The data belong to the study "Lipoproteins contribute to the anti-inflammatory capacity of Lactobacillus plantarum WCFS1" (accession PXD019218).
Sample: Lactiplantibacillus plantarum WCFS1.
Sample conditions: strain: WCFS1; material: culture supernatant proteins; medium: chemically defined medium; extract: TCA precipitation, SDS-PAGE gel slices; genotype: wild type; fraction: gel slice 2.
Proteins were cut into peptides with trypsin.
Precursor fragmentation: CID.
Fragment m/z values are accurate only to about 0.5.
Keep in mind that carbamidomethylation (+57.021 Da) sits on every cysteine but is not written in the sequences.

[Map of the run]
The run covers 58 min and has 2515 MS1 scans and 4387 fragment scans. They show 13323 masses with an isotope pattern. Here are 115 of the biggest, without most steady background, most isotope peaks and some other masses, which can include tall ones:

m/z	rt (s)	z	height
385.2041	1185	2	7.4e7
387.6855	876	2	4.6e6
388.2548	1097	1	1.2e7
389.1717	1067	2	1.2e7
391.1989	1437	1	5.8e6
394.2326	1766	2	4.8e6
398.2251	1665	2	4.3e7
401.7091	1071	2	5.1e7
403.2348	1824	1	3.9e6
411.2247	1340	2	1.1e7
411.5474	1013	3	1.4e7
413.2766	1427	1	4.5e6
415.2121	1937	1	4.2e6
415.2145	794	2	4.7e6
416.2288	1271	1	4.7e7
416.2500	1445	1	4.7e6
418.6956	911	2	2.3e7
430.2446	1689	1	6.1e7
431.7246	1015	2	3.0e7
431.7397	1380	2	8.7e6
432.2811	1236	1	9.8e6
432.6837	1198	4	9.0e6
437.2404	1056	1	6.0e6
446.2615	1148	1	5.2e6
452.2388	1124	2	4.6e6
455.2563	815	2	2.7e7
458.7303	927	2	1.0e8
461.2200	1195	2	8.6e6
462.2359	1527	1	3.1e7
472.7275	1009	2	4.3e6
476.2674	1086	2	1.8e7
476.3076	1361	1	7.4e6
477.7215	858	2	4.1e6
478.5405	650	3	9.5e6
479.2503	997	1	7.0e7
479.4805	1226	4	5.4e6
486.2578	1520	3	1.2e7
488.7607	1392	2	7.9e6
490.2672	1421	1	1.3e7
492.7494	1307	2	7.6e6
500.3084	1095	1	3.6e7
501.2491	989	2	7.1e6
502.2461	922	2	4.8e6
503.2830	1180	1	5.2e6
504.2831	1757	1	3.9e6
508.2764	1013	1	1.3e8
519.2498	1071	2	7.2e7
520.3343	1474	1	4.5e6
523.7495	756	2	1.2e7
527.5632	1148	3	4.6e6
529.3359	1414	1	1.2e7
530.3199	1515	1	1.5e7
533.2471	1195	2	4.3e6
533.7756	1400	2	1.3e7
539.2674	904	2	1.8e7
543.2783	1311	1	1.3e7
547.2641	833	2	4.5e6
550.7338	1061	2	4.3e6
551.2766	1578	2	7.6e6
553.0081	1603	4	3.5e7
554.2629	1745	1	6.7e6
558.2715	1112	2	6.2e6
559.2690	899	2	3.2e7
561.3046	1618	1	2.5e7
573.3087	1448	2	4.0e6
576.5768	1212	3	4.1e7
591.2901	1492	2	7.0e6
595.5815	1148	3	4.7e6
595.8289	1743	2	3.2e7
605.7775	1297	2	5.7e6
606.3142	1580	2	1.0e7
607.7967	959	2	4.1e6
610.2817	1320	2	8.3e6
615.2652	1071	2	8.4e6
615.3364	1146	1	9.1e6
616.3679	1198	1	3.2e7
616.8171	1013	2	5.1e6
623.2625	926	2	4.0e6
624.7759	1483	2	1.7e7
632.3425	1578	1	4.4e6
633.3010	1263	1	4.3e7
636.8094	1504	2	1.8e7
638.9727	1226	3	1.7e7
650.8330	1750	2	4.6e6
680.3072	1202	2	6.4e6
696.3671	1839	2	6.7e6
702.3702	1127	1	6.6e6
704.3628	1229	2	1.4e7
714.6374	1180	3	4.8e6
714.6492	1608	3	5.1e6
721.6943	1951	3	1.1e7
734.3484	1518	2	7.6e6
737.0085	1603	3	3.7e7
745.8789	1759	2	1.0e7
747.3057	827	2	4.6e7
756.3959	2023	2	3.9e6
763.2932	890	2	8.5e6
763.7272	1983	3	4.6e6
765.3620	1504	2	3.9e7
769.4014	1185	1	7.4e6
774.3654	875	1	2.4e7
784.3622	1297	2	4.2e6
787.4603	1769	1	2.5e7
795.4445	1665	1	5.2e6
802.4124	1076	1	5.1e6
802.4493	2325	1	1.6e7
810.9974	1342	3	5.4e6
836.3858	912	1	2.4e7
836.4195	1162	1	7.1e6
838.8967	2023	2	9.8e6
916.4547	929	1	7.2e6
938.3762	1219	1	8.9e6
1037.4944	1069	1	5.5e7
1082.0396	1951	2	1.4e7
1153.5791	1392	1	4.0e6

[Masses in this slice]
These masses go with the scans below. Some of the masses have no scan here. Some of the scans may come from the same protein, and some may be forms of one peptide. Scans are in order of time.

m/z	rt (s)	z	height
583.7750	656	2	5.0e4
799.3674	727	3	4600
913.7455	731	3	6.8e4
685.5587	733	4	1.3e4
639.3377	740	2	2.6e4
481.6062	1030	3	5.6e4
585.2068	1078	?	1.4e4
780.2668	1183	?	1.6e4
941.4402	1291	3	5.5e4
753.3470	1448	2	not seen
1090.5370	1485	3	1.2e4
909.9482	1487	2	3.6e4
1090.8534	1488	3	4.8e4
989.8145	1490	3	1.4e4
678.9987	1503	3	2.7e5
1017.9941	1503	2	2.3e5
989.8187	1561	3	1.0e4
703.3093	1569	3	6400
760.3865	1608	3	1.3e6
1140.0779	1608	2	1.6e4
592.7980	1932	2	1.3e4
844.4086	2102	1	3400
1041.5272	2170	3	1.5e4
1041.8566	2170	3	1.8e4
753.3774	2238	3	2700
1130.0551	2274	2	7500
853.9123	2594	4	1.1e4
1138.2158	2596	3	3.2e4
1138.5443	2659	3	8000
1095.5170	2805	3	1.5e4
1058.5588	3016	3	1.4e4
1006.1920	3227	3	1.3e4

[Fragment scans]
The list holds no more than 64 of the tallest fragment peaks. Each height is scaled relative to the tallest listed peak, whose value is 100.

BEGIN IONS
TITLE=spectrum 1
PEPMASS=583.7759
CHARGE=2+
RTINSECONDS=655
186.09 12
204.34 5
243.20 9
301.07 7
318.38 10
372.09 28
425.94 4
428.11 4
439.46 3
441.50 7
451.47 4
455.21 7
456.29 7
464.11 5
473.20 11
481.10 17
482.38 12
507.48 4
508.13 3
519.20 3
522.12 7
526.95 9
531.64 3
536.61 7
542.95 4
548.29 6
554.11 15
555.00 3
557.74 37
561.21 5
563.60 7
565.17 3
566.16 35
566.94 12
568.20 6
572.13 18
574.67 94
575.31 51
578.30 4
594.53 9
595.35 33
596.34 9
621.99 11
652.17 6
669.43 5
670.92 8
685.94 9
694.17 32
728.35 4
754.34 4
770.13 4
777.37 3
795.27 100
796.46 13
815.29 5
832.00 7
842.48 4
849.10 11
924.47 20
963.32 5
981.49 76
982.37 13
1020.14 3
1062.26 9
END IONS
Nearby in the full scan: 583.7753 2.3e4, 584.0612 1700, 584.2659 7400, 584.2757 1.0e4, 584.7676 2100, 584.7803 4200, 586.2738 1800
Leading candidate: NAGETVNYNGK (confident)
Identified fragments: 318.38 (y3); 481.10 (y4); 595.35 (y5); 694.17 (y6); 795.27 (y7); 924.47 (y8); 981.49 (y9); 526.95 (y10++); 186.09 (b2); 243.20 (b3); 372.09 (b4); 473.20 (b5); 572.13 (b6); 849.10 (b8); 301.07 (y3-NH3); 464.11 (y4-NH3); 578.30 (y5-NH3); 777.37 (y7-H2O); 482.38 (y9-H2O++); 455.21 (b5-H2O); 554.11 (b6-H2O); 574.67 (precursor-H2O++); 555.00 (b6-H2O isotope); 596.34 (y5 isotope); 796.46 (y7 isotope); 982.37 (y9 isotope)

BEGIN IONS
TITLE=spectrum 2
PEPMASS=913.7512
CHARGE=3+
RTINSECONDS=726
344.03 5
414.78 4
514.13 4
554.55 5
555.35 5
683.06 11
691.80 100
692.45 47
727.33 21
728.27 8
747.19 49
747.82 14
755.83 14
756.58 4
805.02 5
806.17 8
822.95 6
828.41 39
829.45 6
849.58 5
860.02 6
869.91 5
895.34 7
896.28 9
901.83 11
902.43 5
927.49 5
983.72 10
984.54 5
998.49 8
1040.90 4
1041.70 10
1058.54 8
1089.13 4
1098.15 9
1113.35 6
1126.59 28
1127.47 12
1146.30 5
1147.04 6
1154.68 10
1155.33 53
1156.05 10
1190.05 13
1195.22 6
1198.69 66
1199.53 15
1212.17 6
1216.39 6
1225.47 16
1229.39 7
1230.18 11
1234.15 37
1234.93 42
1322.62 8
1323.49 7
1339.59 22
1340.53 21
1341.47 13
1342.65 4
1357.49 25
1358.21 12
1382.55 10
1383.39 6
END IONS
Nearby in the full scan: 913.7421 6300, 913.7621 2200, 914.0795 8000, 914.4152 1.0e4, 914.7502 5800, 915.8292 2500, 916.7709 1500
Leading candidate: SGQASGGNDNNQVQPDQDVTPTSGTHK (confident)
Identified fragments: 727.33 (y7); 828.41 (y8); 414.78 (y8++); 927.49 (y9); 1382.55 (y13); 691.80 (y13++); 755.83 (y14++); 983.72 (y18++); 1040.90 (y19++); 1098.15 (y20++); 1126.59 (y21++); 1155.33 (y22++); 1198.69 (y23++); 1234.15 (y24++); 344.03 (b4); 1229.39 (b13); 1357.49 (b14); 849.58 (b17++); 1089.13 (y20-H2O++); 1113.35 (b12-NH3); 1339.59 (b14-H2O); 1225.47 (y24-NH3++ or y24-H2O++); 728.27 (y7 isotope); 829.45 (y8 isotope); 1340.53 (b14-H2O isotope); 1383.39 (y13 isotope)

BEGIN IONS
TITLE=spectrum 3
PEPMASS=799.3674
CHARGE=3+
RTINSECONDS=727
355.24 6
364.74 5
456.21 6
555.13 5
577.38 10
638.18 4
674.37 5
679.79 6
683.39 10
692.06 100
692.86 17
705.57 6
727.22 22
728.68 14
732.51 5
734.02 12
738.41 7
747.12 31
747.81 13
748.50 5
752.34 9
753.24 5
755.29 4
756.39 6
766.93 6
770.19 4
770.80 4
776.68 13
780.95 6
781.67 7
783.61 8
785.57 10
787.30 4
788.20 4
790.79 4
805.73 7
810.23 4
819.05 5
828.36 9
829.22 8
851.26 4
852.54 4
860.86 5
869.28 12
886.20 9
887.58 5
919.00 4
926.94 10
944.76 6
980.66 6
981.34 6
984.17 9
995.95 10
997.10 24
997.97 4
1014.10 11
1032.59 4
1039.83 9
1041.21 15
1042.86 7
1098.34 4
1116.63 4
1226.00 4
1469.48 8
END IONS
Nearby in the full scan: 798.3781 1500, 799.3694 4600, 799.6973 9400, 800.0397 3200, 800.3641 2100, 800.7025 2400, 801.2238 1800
Relative to scan 2, the neutral mass is about 343.15 Da lighter. Recurring here: that scan's y7, y8, y13++ and y19++. Moved by the same mass, divided by the ion's charge: that scan's b13 to 886.20 (b9 here), y20++ to 926.94 (y17++ here).
Leading candidate: SGGNDNNQVQPDQDVTPTSGTHK (confident)
Identified fragments: 727.22 (y7); 828.36 (y8); 692.06 (y13++); 926.94 (y17++); 1041.21 (y19++); 787.30 (b8); 886.20 (b9); 1469.48 (b14); 810.23 (y8-H2O); 747.12 (y14-H2O++ or y14-NH3++); 869.28 (y16++ or b9-NH3)

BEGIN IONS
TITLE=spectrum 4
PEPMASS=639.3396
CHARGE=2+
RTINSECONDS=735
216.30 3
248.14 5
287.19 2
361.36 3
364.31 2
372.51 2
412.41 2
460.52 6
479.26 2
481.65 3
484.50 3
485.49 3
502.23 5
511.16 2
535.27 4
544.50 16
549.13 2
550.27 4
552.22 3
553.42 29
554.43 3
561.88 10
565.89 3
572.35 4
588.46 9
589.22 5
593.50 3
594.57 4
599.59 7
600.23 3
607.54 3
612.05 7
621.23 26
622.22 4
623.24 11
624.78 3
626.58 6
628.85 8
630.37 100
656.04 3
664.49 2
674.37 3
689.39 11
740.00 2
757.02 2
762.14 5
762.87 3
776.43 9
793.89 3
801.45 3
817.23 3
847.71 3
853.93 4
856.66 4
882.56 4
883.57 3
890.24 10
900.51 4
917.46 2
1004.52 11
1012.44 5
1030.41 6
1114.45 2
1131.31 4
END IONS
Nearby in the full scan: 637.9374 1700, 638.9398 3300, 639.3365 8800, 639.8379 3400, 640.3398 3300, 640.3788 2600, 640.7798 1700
Leading candidate: TATNNSTQVLTK (confident)
Identified fragments: 248.14 (y2); 361.36 (y3); 588.46 (y5); 689.39 (y6); 776.43 (y7); 1004.52 (y9); 553.42 (y10++); 502.23 (b5); 917.46 (b9); 1030.41 (b10); 544.50 (y10-H2O++); 1012.44 (b10-H2O); 1114.45 (b11-NH3); 630.37 (precursor-H2O++)

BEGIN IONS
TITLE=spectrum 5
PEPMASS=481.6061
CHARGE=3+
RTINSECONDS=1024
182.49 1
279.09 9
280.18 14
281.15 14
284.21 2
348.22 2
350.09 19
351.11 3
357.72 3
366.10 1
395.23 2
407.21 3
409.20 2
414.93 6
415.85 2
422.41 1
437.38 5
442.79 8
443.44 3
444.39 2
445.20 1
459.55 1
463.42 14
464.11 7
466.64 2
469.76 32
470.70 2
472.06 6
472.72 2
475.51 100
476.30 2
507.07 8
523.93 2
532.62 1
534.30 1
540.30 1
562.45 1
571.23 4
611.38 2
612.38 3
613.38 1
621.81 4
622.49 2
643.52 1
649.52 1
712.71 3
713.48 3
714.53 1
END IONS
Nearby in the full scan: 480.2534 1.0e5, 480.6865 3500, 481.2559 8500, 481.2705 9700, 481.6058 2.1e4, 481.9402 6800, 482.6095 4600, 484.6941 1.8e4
Leading candidate: QATEQAVAAKISPK as its M+1 isotope (probable)
Identified fragments: 357.72 (y7++); 407.21 (y8++); 442.79 (y9++); 507.07 (y10++); 571.23 (y11++); 621.81 (y12++); 284.21 (b3-NH3); 475.51 (precursor-H2O+++)

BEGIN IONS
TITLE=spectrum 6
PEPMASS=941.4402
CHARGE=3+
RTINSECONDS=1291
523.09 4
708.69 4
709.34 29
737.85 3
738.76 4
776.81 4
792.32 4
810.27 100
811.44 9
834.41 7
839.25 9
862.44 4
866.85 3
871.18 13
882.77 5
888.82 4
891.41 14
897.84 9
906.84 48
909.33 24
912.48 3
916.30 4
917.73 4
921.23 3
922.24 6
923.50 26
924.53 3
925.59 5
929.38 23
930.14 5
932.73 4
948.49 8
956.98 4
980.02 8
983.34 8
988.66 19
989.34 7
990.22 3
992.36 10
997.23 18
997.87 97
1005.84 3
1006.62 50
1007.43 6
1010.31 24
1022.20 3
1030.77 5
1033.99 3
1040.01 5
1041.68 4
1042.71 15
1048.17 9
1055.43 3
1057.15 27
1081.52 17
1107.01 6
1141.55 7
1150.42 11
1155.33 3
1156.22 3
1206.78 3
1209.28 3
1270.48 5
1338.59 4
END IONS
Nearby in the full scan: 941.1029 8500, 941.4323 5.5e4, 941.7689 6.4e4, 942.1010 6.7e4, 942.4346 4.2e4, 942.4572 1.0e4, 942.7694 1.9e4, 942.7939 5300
Leading candidate: YVM[Oxidation]ISQTTTNDNN[Deamidated]NQATVTPASGSYK (unlikely); alternatively YVM[Oxidation]ISQTTTNDN[Deamidated]NNQATVTPASGSYK (unlikely); alternatively YVM[Oxidation]ISQTTTNDNNN[Deamidated]QATVTPASGSYK (unlikely); alternatively YVM[Oxidation]ISQTTTNDNNNQ[Deamidated]ATVTPASGSYK (unlikely)
Positional isomers that this scan does not fully resolve.
Identified fragments, taking the likeliest candidate: 709.34 (y7); 810.27 (y8); 909.33 (y9); 1010.31 (y10); 1081.52 (y11); 776.81 (y15++); 834.41 (y16++); 1042.71 (y20++); 1107.01 (y21++); 1150.42 (y22++); 839.25 (b7); 1155.33 (b10); 1270.48 (b11); 871.18 (b15++); 906.84 (b16++); 1006.62 (b18++); 1338.59 (b25++); 792.32 (y8-H2O); 897.84 (b16-H2O++); 948.49 (b17-H2O++); 997.87 (b18-H2O++); 891.41 (y17++ or y9-H2O); 992.36 (y19++ or y10-H2O); 811.44 (y8 isotope)

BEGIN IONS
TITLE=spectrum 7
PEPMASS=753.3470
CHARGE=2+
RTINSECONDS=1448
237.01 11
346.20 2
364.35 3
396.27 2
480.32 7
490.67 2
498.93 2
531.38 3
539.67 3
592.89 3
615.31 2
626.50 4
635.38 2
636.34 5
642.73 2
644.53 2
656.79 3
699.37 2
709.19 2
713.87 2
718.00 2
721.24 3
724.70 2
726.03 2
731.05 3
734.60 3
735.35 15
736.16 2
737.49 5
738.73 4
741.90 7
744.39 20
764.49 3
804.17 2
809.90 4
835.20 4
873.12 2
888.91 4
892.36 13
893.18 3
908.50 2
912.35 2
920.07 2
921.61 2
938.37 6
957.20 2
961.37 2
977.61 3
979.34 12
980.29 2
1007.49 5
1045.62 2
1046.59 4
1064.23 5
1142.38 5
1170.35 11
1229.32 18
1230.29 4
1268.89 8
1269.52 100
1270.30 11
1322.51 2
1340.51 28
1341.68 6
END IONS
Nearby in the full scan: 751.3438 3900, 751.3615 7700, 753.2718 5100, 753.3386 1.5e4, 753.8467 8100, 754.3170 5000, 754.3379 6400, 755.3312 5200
Leading candidate: YLSYSGAQHYVAM[Oxidation] (confident)
Identified fragments: 237.01 (y2); 636.34 (y5); 835.20 (y7); 892.36 (y8); 979.34 (y9); 1229.32 (y11); 615.31 (y11++); 1007.49 (b9); 1170.35 (b10); 1269.52 (b11); 1340.51 (b12); 961.37 (y9-H2O); 1322.51 (b12-H2O); 744.39 (precursor-H2O++); 893.18 (y8 isotope); 980.29 (y9 isotope); 1230.29 (y11 isotope); 1341.68 (b12 isotope)

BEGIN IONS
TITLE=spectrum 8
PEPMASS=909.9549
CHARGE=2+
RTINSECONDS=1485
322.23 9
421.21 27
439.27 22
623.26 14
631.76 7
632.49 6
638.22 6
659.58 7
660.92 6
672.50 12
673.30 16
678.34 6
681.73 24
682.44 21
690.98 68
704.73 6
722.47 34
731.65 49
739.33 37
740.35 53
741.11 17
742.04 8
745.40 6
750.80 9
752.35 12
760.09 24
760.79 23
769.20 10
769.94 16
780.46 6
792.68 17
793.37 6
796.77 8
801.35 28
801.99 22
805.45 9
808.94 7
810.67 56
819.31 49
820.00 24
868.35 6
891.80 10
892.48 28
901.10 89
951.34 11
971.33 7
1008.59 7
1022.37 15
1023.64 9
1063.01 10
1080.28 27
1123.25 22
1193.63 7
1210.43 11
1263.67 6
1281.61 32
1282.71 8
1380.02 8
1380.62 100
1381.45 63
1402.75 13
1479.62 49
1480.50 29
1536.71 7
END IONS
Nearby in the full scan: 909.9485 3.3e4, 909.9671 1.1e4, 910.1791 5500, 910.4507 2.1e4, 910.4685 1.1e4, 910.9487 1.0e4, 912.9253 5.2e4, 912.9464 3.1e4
Leading candidate: TTTIHNAPDATSAVVGTY (confident)
Identified fragments: 439.27 (y4); 868.35 (y9); 1080.28 (y11); 1402.75 (y14); 808.94 (y16++); 739.33 (b7); 951.34 (b9); 1022.37 (b10); 1123.25 (b11); 1210.43 (b12); 1281.61 (b13); 1380.62 (b14); 690.98 (b14++); 1479.62 (b15); 740.35 (b15++); 1536.71 (b16); 322.23 (y3-H2O); 421.21 (y4-H2O); 678.34 (y7-H2O); 1193.63 (b12-NH3); 1263.67 (b13-H2O); 819.31 (b8-NH3 or b17++); 901.10 (precursor-H2O++); 1282.71 (b13 isotope); 1381.45 (b14 isotope); 1480.50 (b15 isotope)

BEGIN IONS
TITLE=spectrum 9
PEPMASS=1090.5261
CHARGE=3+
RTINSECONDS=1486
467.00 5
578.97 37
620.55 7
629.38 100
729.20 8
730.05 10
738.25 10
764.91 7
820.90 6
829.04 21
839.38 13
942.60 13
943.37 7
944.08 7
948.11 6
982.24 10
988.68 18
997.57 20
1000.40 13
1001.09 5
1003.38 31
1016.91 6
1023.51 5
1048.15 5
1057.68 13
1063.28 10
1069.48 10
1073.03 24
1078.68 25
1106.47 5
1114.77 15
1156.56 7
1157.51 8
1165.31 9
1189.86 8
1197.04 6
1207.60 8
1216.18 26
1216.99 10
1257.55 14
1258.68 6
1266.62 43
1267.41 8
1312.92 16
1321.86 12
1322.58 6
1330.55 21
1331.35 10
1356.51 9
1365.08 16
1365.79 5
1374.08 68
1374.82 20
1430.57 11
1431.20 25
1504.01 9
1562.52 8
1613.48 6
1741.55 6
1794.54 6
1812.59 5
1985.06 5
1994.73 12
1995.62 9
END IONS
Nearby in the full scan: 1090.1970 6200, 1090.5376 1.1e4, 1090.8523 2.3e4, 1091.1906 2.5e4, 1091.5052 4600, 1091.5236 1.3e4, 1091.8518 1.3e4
Leading candidate: YVM[Oxidation]ISQTTTNDNNN[Deamidated]QATVTPASGSYKFTAK (possible); alternatively YVM[Oxidation]ISQTTTNDNN[Deamidated]NQATVTPASGSYKFTAK (unlikely); alternatively YVM[Oxidation]ISQTTTNDN[Deamidated]NNQATVTPASGSYKFTAK (unlikely); alternatively YVM[Oxidation]ISQTTTN[Deamidated]DNNNQATVTPASGSYKFTAK (unlikely)
Positional isomers that this scan does not fully resolve.
Identified fragments, taking the likeliest candidate: 988.68 (y9); 1156.56 (y11); 578.97 (y11++); 1257.55 (y12); 764.91 (y15++); 829.04 (y16++); 1000.40 (y19++); 1114.77 (y21++); 1165.31 (y22++); 1216.18 (y23++); 1266.62 (y24++); 1330.55 (y25++); 1374.08 (y26++); 1430.57 (y27++); 1504.01 (y28++); 1003.38 (y28+++); 738.25 (b6); 839.38 (b7); 1613.48 (b14); 1741.55 (b15); 1812.59 (b16); 1057.68 (b19++); 1562.52 (b29++); 1321.86 (y25-H2O++); 1365.08 (y26-H2O++); 1023.51 (b9-H2O); 629.38 (y18+++ or y12++); 1356.51 (y13 or a12); 1258.68 (y12 isotope)

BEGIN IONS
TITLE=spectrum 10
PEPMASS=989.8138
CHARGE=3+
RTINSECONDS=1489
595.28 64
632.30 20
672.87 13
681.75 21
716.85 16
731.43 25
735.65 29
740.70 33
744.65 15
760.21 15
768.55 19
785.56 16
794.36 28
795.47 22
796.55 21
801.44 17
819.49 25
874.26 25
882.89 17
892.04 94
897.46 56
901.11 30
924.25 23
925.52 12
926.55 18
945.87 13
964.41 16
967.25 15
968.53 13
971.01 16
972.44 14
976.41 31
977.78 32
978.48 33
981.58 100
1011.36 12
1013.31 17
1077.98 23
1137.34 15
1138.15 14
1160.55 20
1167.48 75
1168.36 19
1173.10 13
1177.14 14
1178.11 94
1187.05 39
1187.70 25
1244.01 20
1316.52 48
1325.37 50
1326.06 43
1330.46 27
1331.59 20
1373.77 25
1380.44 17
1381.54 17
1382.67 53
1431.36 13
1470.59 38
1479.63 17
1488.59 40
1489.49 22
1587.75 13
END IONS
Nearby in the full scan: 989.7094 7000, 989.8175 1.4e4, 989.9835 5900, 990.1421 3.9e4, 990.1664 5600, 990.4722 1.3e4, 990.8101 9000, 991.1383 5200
Against scan 8, the neutral mass is about 1148.52 Da heavier. Recurring here: scan 8's b15 and b15++. Shifted by that mass: scan 8's y4 to 1587.75 (y15 here).
Leading candidate: TTTIHNAPDATSAVVGTYN[Deamidated]AGETVNYNGK (probable)
Identified fragments: 595.28 (y5); 924.25 (y8); 981.58 (y9); 1167.48 (y11); 1330.46 (y12); 1488.59 (y14); 744.65 (y14++); 1587.75 (y15); 794.36 (y15++); 1479.63 (b15); 740.70 (b15++); 819.49 (b17++); 901.11 (b18++); 1137.34 (b23++); 1187.05 (b24++); 1244.01 (b25++); 1325.37 (b26++); 1382.67 (b27++); 681.75 (b14-H2O++); 731.43 (b15-H2O++); 892.04 (b18-H2O++); 1077.98 (b22-H2O++); 1178.11 (b24-H2O++); 1373.77 (b27-H2O++); 964.41 (y9-NH3 or y19-H2O++); 1168.36 (y11 isotope); 1331.59 (y12 isotope); 1489.49 (y14 isotope)

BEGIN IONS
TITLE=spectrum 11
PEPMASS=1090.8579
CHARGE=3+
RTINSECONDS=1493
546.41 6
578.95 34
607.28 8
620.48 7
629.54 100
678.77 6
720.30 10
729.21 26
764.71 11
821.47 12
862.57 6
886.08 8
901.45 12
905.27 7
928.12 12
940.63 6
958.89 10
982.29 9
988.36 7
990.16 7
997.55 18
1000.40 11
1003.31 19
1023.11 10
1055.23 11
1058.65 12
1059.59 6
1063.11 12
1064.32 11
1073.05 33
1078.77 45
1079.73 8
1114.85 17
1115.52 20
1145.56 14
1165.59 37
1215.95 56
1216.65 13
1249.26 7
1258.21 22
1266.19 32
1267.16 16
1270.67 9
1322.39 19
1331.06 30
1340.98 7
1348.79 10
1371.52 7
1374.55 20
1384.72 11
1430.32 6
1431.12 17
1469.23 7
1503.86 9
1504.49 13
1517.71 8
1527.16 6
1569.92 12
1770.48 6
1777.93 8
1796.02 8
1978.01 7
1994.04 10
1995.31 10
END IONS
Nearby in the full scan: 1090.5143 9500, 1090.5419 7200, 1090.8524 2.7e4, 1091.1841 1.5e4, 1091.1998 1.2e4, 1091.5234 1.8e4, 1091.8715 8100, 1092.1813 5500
Leading candidate: YVM[Oxidation]ISQTTTNDNN[Deamidated]NQATVTPASGSYKFTAK as its M+1 isotope (possible); alternatively YVM[Oxidation]ISQTTTNDNNN[Deamidated]QATVTPASGSYKFTAK as its M+1 isotope (unlikely); alternatively YVM[Oxidation]ISQTTTNDN[Deamidated]NNQATVTPASGSYKFTAK as its M+1 isotope (unlikely); alternatively YVM[Oxidation]ISQTTTNDNNNQ[Deamidated]ATVTPASGSYKFTAK as its M+1 isotope (unlikely)
Identified fragments, taking the likeliest candidate: 901.45 (y8); 988.36 (y9); 578.95 (y11++); 678.77 (y13++); 764.71 (y15++); 886.08 (y17++); 1000.40 (y19++); 1115.52 (y21++); 1165.59 (y22++); 1215.95 (y23++); 1266.19 (y24++); 1331.06 (y25++); 1374.55 (y26++); 1431.12 (y27++); 1504.49 (y28++); 1003.31 (y28+++); 940.63 (b8); 1270.67 (b11); 1384.72 (b12); 1527.16 (b28++); 720.30 (b6-H2O); 821.47 (b7-H2O); 862.57 (b15-H2O++); 1517.71 (b28-H2O++); 629.54 (y18+++ or y12++)

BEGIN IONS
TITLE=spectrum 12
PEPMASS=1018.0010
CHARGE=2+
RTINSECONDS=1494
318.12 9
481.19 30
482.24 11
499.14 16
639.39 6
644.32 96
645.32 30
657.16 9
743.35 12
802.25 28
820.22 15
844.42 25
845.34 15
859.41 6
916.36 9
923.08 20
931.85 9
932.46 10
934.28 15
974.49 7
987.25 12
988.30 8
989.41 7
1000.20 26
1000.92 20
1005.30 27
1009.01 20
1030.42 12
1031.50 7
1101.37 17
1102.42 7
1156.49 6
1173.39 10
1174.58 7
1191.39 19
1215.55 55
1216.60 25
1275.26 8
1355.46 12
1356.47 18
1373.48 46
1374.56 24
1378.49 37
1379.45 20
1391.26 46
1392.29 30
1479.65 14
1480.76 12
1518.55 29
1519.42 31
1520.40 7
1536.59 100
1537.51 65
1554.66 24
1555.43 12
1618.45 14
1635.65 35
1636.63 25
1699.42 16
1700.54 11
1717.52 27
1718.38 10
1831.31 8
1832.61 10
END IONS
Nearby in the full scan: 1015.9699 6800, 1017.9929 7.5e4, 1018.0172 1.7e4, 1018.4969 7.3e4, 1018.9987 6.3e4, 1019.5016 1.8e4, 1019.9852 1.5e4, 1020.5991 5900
Leading candidate: TAQVVGTYNAGETVYYNGK (confident)
Identified fragments: 318.12 (y3); 644.32 (y5); 743.35 (y6); 844.42 (y7); 1030.42 (y9); 1101.37 (y10); 1215.55 (y11); 1378.49 (y12); 1479.65 (y13); 1536.59 (y14); 1635.65 (y15); 931.85 (y17++); 499.14 (b5); 657.16 (b7); 820.22 (b8); 934.28 (b9); 1005.30 (b10); 1191.39 (b12); 1554.66 (b15); 1717.52 (b16); 1518.55 (y14-H2O); 923.08 (y17-H2O++); 639.39 (b7-H2O); 802.25 (b8-H2O); 916.36 (b9-H2O); 987.25 (b10-H2O); 1173.39 (b12-H2O); 1275.26 (b13-NH3); 1373.48 (b14-H2O); 481.19 (y4 or b5-H2O); 1009.01 (precursor-H2O++); 645.32 (y5 isotope); 845.34 (y7 isotope); 988.30 (b10-H2O isotope); 1031.50 (y9 isotope); 1102.42 (y10 isotope); 1216.60 (y11 isotope); 1379.45 (y12 isotope); 1480.76 (y13 isotope); 1537.51 (y14 isotope); 1636.63 (y15 isotope); 1718.38 (b16 isotope)

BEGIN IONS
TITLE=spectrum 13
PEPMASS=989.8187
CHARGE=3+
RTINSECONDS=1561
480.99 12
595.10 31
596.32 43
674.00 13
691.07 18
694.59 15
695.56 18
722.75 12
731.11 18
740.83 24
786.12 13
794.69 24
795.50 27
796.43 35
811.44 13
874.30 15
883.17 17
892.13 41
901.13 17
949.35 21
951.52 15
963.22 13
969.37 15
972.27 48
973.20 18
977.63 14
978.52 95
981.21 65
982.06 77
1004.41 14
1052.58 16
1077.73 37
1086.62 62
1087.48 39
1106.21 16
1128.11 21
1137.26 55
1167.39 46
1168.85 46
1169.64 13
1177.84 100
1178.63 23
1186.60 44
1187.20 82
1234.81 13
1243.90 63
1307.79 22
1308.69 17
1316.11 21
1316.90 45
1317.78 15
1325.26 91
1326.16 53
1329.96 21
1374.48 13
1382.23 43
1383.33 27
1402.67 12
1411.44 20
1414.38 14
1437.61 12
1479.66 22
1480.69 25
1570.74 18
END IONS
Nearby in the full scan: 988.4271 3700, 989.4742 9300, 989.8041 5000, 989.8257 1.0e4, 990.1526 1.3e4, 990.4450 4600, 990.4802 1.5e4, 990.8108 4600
Leading candidate: TTTIHNAPDATSAVVGTYNAGETVNYN[Deamidated]GK (possible); alternatively TTTIHNAPDATSAVVGTYNAGETVNYNGK as its M+1 isotope (unlikely); alternatively TTTIHNAPDATSAVVGTYN[Deamidated]AGETVNYNGK (unlikely); alternatively TTTIHNAPDATSAVVGTYNAGETVN[Deamidated]YNGK (unlikely)
Identified fragments, taking the likeliest candidate: 596.32 (y5); 796.43 (y7); 1167.39 (y11); 794.69 (y15++); 951.52 (b9); 691.07 (b14++); 1479.66 (b15); 740.83 (b15++); 901.13 (b18++); 1086.62 (b22++); 1137.26 (b23++); 1186.60 (b24++); 1243.90 (b25++); 1325.26 (b26++); 1411.44 (b28++); 1004.41 (b10-H2O); 892.13 (b18-H2O++); 1128.11 (b23-H2O++); 1316.11 (b26-H2O++); 1480.69 (b15 isotope)

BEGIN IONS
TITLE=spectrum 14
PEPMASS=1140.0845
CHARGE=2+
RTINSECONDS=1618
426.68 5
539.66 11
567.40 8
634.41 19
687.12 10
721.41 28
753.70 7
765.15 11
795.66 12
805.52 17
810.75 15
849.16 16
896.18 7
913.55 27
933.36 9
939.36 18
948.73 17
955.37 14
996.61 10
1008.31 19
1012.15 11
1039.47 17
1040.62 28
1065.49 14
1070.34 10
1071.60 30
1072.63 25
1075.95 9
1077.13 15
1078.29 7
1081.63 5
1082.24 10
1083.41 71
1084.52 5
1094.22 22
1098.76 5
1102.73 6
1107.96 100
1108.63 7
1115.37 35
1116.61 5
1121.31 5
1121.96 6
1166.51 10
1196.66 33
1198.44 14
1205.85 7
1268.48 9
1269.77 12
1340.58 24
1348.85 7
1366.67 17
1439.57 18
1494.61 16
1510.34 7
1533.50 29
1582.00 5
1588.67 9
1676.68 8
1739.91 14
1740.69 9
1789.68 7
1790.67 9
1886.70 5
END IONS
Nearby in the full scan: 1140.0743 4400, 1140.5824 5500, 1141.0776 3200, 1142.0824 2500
Leading candidate: ISPKIETAVAADAVQSSAM[Oxidation]M[Oxidation]AR (confident)
Identified fragments: 913.55 (y8); 1012.15 (y9); 1083.41 (y10); 1198.44 (y11); 1340.58 (y13); 1439.57 (y14); 939.36 (b9); 1081.63 (b11); 1196.66 (b12); 634.41 (b13++); 1366.67 (b14); 1494.61 (b15); 1582.00 (b16); 1739.91 (b18); 1886.70 (b19); 896.18 (y8-NH3); 1065.49 (y10-H2O); 1348.85 (b14-H2O); 1084.52 (y10 isotope)

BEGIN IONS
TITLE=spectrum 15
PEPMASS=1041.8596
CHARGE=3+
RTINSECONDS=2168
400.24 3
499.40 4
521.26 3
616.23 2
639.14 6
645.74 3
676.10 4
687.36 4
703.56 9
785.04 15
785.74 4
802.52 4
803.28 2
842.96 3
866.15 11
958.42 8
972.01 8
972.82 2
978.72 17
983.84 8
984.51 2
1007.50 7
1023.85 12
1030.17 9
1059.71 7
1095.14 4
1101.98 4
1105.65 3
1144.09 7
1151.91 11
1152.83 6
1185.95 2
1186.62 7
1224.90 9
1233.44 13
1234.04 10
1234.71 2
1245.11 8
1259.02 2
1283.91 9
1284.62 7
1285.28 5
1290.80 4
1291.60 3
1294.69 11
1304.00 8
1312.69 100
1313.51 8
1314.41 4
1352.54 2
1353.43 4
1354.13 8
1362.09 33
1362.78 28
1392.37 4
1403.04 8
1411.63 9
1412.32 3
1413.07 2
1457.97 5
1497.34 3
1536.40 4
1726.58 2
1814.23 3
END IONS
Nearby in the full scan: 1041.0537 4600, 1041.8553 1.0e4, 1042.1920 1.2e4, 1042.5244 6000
Leading candidate: TAQVVGTYNAGETVYYN[Deamidated]GKITTGGTTWLR as its M+1 isotope (probable)
Identified fragments: 1105.65 (y10); 1290.80 (y12); 703.56 (y13++); 785.04 (y14++); 866.15 (y15++); 1059.71 (y19++); 1095.14 (y20++); 1151.91 (y21++); 1234.04 (y22++); 1283.91 (y23++); 1312.69 (y24++); 1362.09 (y25++); 1411.63 (y26++); 400.24 (b4); 499.40 (b5); 802.52 (b8-H2O); 687.36 (b14-H2O++); 1186.62 (b23-H2O++); 1224.90 (y22-H2O++ or y22-NH3++); 1403.04 (y26-H2O++ or y26-NH3++); 1291.60 (y12 isotope)

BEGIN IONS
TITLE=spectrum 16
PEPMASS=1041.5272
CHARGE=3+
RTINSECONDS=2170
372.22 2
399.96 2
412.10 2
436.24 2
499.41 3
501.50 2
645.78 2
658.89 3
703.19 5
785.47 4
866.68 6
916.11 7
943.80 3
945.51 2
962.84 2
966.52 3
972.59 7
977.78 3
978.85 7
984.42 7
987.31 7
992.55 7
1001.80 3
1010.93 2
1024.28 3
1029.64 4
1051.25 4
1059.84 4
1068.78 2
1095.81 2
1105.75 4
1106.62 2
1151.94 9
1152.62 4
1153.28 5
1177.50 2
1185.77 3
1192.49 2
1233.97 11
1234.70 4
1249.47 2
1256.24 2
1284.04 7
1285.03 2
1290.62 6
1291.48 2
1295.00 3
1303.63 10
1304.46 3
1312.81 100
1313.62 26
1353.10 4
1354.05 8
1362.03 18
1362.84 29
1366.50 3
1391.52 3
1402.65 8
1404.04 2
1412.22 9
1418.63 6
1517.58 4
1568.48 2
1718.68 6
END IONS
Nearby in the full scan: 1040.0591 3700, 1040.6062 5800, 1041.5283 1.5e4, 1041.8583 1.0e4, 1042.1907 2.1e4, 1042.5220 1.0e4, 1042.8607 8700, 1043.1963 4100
Leading candidate: TAQVVGTYNAGETVYYN[Deamidated]GKITTGGTTWLR (probable)
Identified fragments: 992.55 (y9); 1105.75 (y10); 1290.62 (y12); 866.68 (y15++); 916.11 (y16++); 966.52 (y17++); 1059.84 (y19++); 1151.94 (y21++); 1312.81 (y24++); 1362.03 (y25++); 499.41 (b5); 1391.52 (b14); 1303.63 (y24-H2O++); 372.22 (a4); 1233.97 (y22++ or y11); 1106.62 (y10 isotope); 1291.48 (y12 isotope)

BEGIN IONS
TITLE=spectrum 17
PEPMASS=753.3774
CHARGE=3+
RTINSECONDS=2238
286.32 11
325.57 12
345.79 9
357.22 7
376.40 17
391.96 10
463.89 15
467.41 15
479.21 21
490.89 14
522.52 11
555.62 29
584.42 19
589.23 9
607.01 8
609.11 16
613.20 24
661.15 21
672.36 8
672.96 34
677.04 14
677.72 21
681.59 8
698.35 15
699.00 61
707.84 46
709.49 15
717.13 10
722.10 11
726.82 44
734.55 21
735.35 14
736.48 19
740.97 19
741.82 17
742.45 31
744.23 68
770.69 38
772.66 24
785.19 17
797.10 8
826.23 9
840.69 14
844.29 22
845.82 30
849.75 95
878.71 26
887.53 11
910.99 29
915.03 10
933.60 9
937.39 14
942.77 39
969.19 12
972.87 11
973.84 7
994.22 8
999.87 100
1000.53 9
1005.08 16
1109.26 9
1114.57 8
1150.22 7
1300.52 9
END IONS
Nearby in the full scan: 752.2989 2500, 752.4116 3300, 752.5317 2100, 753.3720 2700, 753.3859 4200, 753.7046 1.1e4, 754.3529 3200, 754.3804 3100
Leading candidate: YPNWSASVEDHGAFLVVNPR (confident)
Identified fragments: 584.42 (y5); 844.29 (y7); 555.62 (y10++); 613.20 (y11++); 677.72 (y12++); 726.82 (y13++); 770.69 (y14++); 849.75 (y16++); 942.77 (y17++); 999.87 (y18++); 672.36 (b12++); 707.84 (b13++); 937.39 (b17++); 994.22 (b18++); 797.10 (y15-H2O++); 357.22 (b3-H2O); 699.00 (b13-H2O++ or y19+++); 887.53 (b16++ or b8-H2O)

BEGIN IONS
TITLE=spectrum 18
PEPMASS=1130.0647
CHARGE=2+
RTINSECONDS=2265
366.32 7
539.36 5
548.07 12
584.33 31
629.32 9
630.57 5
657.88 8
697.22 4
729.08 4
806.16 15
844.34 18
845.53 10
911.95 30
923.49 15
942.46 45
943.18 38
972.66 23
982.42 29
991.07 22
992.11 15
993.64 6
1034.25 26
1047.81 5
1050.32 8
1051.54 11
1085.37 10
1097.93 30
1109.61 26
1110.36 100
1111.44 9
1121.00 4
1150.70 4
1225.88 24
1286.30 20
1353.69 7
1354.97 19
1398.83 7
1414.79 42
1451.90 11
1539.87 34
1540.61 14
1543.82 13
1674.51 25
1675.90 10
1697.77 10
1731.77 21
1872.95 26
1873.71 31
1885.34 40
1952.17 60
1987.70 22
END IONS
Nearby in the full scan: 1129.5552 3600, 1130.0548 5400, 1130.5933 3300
Leading candidate: YPNWSASVEDHGAFLVVNPR as its M+1 isotope (confident)
Identified fragments: 584.33 (y5); 697.22 (y6); 844.34 (y7); 972.66 (y9); 1109.61 (y10); 1353.69 (y12); 1539.87 (y14); 1697.77 (y16); 942.46 (y17++); 1047.81 (y19++); 1034.25 (b9); 1286.30 (b11); 1414.79 (b13); 1674.51 (b15); 1872.95 (b17); 1543.82 (b14-H2O); 806.16 (b7 or y15++); 845.53 (y7 isotope)

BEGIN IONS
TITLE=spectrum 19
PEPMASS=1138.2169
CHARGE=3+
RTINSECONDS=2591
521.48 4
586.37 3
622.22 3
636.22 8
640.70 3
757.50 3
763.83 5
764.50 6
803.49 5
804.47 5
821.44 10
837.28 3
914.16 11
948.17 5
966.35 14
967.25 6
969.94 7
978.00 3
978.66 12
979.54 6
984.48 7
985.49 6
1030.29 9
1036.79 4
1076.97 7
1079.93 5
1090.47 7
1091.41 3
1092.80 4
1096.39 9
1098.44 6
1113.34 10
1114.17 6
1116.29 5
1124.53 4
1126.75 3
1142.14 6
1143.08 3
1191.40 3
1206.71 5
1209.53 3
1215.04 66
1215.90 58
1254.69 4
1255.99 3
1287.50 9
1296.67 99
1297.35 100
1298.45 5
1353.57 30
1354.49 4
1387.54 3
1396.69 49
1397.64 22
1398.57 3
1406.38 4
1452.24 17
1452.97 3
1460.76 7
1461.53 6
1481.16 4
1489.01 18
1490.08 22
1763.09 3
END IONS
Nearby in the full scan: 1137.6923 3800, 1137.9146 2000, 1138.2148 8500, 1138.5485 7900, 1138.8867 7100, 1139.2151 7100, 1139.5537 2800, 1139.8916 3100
Leading candidate: GSYQGQSIYFPTQEWNGSQYITIQDAFRK (confident)
Identified fragments: 521.48 (y4); 764.50 (y6); 1254.69 (y10); 914.16 (y15++); 1215.04 (y20++); 1296.67 (y21++); 1353.57 (y22++); 1396.69 (y23++); 1460.76 (y24++); 1489.01 (y25++); 821.44 (b8); 984.48 (b9); 803.49 (b8-H2O); 966.35 (b9-H2O); 978.66 (y8 or y16++); 1030.29 (y26-H2O+++ or y26-NH3+++); 1113.34 (y28-H2O+++ or b10-H2O); 967.25 (b9-H2O isotope)

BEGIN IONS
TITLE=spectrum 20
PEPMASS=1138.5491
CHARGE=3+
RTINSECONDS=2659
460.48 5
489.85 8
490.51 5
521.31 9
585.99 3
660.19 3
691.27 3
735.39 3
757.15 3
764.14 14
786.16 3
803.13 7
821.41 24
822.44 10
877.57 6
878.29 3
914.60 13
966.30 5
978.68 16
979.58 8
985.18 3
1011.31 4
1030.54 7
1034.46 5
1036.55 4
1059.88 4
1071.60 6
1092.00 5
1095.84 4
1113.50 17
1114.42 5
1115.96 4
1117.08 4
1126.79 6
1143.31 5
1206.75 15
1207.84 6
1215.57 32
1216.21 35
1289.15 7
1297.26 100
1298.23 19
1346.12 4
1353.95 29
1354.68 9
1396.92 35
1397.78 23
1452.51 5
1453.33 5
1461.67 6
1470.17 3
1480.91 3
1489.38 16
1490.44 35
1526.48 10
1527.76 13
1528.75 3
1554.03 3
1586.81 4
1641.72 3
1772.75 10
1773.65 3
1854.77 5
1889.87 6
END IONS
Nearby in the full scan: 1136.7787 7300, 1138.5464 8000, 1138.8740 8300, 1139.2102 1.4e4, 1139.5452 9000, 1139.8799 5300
Compared with scan 19, the neutral mass is about 1.00 Da heavier. The peaks in common include scan 19's y4, y15++, y22++ and y23++.
Leading candidate: GSYQGQSIYFPTQEWN[Deamidated]GSQYITIQDAFRK (likely); alternatively GSYQGQSIYFPTQEWNGSQYITIQ[Deamidated]DAFRK (unlikely)
Positional isomers that this scan does not fully resolve.
Identified fragments, taking the likeliest candidate: 521.31 (y4); 877.57 (y7); 978.68 (y8); 489.85 (y8++); 735.39 (y12++); 1526.48 (y13); 1641.72 (y14); 914.60 (y15++); 1215.57 (y20++); 1297.26 (y21++); 1353.95 (y22++); 1396.92 (y23++); 1554.03 (y26++); 1586.81 (b14); 1772.75 (b15); 1206.75 (y20-H2O++); 691.27 (b7-NH3); 1113.50 (b10-H2O); 1071.60 (b19-H2O++); 764.14 (y13++ or y6); 821.41 (b8 or y14++); 979.58 (y8 isotope); 1773.65 (b15 isotope)

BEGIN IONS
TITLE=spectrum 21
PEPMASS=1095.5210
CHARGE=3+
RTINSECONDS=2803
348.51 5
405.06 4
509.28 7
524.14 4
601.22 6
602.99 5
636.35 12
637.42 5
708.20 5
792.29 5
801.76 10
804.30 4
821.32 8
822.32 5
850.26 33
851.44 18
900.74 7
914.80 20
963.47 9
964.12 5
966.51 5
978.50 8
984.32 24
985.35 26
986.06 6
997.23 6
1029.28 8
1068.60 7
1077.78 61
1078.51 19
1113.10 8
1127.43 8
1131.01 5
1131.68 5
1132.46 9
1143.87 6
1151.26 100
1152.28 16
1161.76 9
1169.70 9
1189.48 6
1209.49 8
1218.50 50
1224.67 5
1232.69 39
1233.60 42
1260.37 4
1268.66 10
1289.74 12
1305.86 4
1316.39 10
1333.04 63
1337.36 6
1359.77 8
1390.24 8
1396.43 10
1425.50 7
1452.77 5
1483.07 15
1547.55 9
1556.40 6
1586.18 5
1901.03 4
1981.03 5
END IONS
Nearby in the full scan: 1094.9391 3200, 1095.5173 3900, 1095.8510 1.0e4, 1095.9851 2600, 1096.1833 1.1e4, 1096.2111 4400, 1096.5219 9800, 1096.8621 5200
Compared with scan 19, the neutral mass is about 128.09 Da lighter. The peaks in common include that scan's b8 and b9. Moved by the same mass, divided by the ion's charge: scan 19's y6 to 636.35 (y5 here), y20++ to 1151.26 (y19++ here), y21++ to 1232.69 (y20++ here), y23++ to 1333.04 (y22++ here), y24++ to 1396.43 (y23++ here).
Leading candidate: GSYQGQSIYFPTQEWNGSQYITIQDAFR (probable)
Identified fragments: 636.35 (y5); 850.26 (y7); 963.47 (y8); 914.80 (y15++); 978.50 (y16++); 1029.28 (y17++); 1077.78 (y18++); 1151.26 (y19++); 1232.69 (y20++); 1333.04 (y22++); 1396.43 (y23++); 1425.50 (y24++); 708.20 (b7); 821.32 (b8); 984.32 (b9); 1131.68 (b10); 1161.76 (b20++); 1218.50 (b21++); 1268.66 (b22++); 1068.60 (y18-H2O++); 804.30 (b8-NH3); 1316.39 (b23-H2O++); 637.42 (y5 isotope); 822.32 (b8 isotope); 851.44 (y7 isotope)

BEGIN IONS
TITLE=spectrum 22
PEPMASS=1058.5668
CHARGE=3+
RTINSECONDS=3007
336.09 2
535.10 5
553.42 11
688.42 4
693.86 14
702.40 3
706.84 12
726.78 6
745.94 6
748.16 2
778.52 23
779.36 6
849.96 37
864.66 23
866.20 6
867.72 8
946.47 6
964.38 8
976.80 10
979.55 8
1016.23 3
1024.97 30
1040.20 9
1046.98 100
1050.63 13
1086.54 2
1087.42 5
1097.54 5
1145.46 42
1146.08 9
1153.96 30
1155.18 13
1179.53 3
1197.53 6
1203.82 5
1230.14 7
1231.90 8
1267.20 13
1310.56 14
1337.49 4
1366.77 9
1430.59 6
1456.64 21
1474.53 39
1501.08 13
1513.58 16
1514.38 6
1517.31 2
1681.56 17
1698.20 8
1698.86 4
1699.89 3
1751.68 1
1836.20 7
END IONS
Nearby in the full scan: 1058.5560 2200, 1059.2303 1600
Leading candidate: RVASLLQQDGYATAPTYASSLISIIEYNK as its M+1 isotope (confident)
Identified fragments: 553.42 (y4); 979.55 (y8); 1179.53 (y10); 1501.08 (y13); 1698.86 (y15); 849.96 (y15++); 1267.20 (y23++); 1231.90 (b11); 702.40 (b13++); 1836.20 (b17); 1097.54 (b21++); 1153.96 (b22++); 1197.53 (b23++); 1310.56 (b25++); 1513.58 (b28++); 1050.63 (b10-H2O); 1145.46 (b22-H2O++); 1456.64 (b27++ or b14-H2O); 1699.89 (y15 isotope)

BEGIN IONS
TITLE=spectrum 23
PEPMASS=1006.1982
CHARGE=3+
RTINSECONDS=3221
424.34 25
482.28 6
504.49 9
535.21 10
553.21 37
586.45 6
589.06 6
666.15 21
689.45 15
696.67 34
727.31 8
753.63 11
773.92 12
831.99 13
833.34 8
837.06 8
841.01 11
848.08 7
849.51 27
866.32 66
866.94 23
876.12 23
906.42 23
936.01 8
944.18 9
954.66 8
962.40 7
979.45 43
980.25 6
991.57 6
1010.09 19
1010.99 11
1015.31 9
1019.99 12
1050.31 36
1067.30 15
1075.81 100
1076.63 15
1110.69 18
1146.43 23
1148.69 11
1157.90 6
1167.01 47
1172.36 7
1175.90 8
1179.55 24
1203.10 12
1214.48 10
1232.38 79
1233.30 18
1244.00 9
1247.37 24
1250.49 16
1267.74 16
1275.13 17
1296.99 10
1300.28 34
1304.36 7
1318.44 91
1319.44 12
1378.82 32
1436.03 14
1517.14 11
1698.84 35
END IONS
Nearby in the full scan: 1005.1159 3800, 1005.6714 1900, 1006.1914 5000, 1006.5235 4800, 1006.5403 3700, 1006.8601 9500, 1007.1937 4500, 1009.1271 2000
Leading candidate: VASLLQQDGYATAPTYASSLISIIEYNK (probable)
Identified fragments: 424.34 (y3); 553.21 (y4); 666.15 (y5); 866.32 (y7); 979.45 (y8); 1179.55 (y10); 1698.84 (y15); 936.01 (y17++); 1203.10 (y22++); 1146.43 (b11); 1247.37 (b12); 1318.44 (b13); 876.12 (b17++); 1019.99 (b20++); 1075.81 (b21++); 1175.90 (b23++); 1232.38 (b24++); 1296.99 (b25++); 1378.82 (b26++); 1436.03 (b27++); 535.21 (y4-H2O); 866.94 (b17-H2O++); 1110.69 (b22-H2O++); 1167.01 (b23-H2O++); 980.25 (y8 isotope); 1319.44 (b13 isotope)

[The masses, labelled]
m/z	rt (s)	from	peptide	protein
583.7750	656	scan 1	NAGETVNYNGK	acm2
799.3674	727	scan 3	SGGNDNNQVQPDQDVTPTSGTHK	acm2
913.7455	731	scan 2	SGQASGGNDNNQVQPDQDVTPTSGTHK	acm2
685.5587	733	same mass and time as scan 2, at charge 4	SGQASGGNDNNQVQPDQDVTPTSGTHK	acm2
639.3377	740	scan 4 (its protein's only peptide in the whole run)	TATNNSTQVLTK	Prophage P1 protein 2, mitogenic factor, cell surface lipoprotein (F9UL89) (rests on one peptide)
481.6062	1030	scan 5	QATEQAVAAKISPK as its M+1 isotope	acm2
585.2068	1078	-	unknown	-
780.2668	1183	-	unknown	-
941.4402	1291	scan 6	YVM[Oxidation]ISQTTTNDNN[Deamidated]NQATVTPASGSYK (site uncertain)	acm2
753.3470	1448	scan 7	YLSYSGAQHYVAM[Oxidation]	acm2
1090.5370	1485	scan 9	YVM[Oxidation]ISQTTTNDNNN[Deamidated]QATVTPASGSYKFTAK (site uncertain)	acm2
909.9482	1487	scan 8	TTTIHNAPDATSAVVGTY	acm2
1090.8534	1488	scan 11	YVM[Oxidation]ISQTTTNDNN[Deamidated]NQATVTPASGSYKFTAK as its M+1 isotope (uncertain)	acm2
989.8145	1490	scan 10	TTTIHNAPDATSAVVGTYN[Deamidated]AGETVNYNGK	acm2
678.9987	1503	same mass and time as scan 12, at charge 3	TAQVVGTYNAGETVYYNGK	acm2
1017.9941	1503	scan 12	TAQVVGTYNAGETVYYNGK	acm2
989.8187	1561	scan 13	TTTIHNAPDATSAVVGTYNAGETVNYN[Deamidated]GK (modification uncertain)	acm2
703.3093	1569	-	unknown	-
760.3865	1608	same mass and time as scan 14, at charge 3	ISPKIETAVAADAVQSSAM[Oxidation]M[Oxidation]AR	acm2
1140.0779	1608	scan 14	ISPKIETAVAADAVQSSAM[Oxidation]M[Oxidation]AR	acm2
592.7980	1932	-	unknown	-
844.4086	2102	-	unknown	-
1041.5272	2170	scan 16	TAQVVGTYNAGETVYYN[Deamidated]GKITTGGTTWLR	acm2
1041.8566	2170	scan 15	TAQVVGTYNAGETVYYN[Deamidated]GKITTGGTTWLR as its M+1 isotope	acm2
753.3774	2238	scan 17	YPNWSASVEDHGAFLVVNPR	acm2
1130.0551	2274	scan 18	YPNWSASVEDHGAFLVVNPR as its M+1 isotope	acm2
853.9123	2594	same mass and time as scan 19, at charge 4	GSYQGQSIYFPTQEWNGSQYITIQDAFRK	acm2
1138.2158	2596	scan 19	GSYQGQSIYFPTQEWNGSQYITIQDAFRK	acm2
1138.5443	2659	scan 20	GSYQGQSIYFPTQEWN[Deamidated]GSQYITIQDAFRK (uncertain)	acm2, if the peptide is right
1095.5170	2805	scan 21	GSYQGQSIYFPTQEWNGSQYITIQDAFR	acm2
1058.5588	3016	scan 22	RVASLLQQDGYATAPTYASSLISIIEYNK as its M+1 isotope	acm2
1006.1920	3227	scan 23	VASLLQQDGYATAPTYASSLISIIEYNK	acm2

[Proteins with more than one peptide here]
- Scans 1, 2, 3, 5, 6, 7, 8, 9, 10, 11, 12, 13, 14, 15, 16, 17, 18, 19, 21, 22 and 23: 17 peptides of Cell wall hydrolase/muramidase (acm2, F9URD9). These scans cover residues 205-236, 296-344, 356-384, 394-420, 424-452, 472-501 and 511-552 of its 785 residues. Scan 20 may belong here too.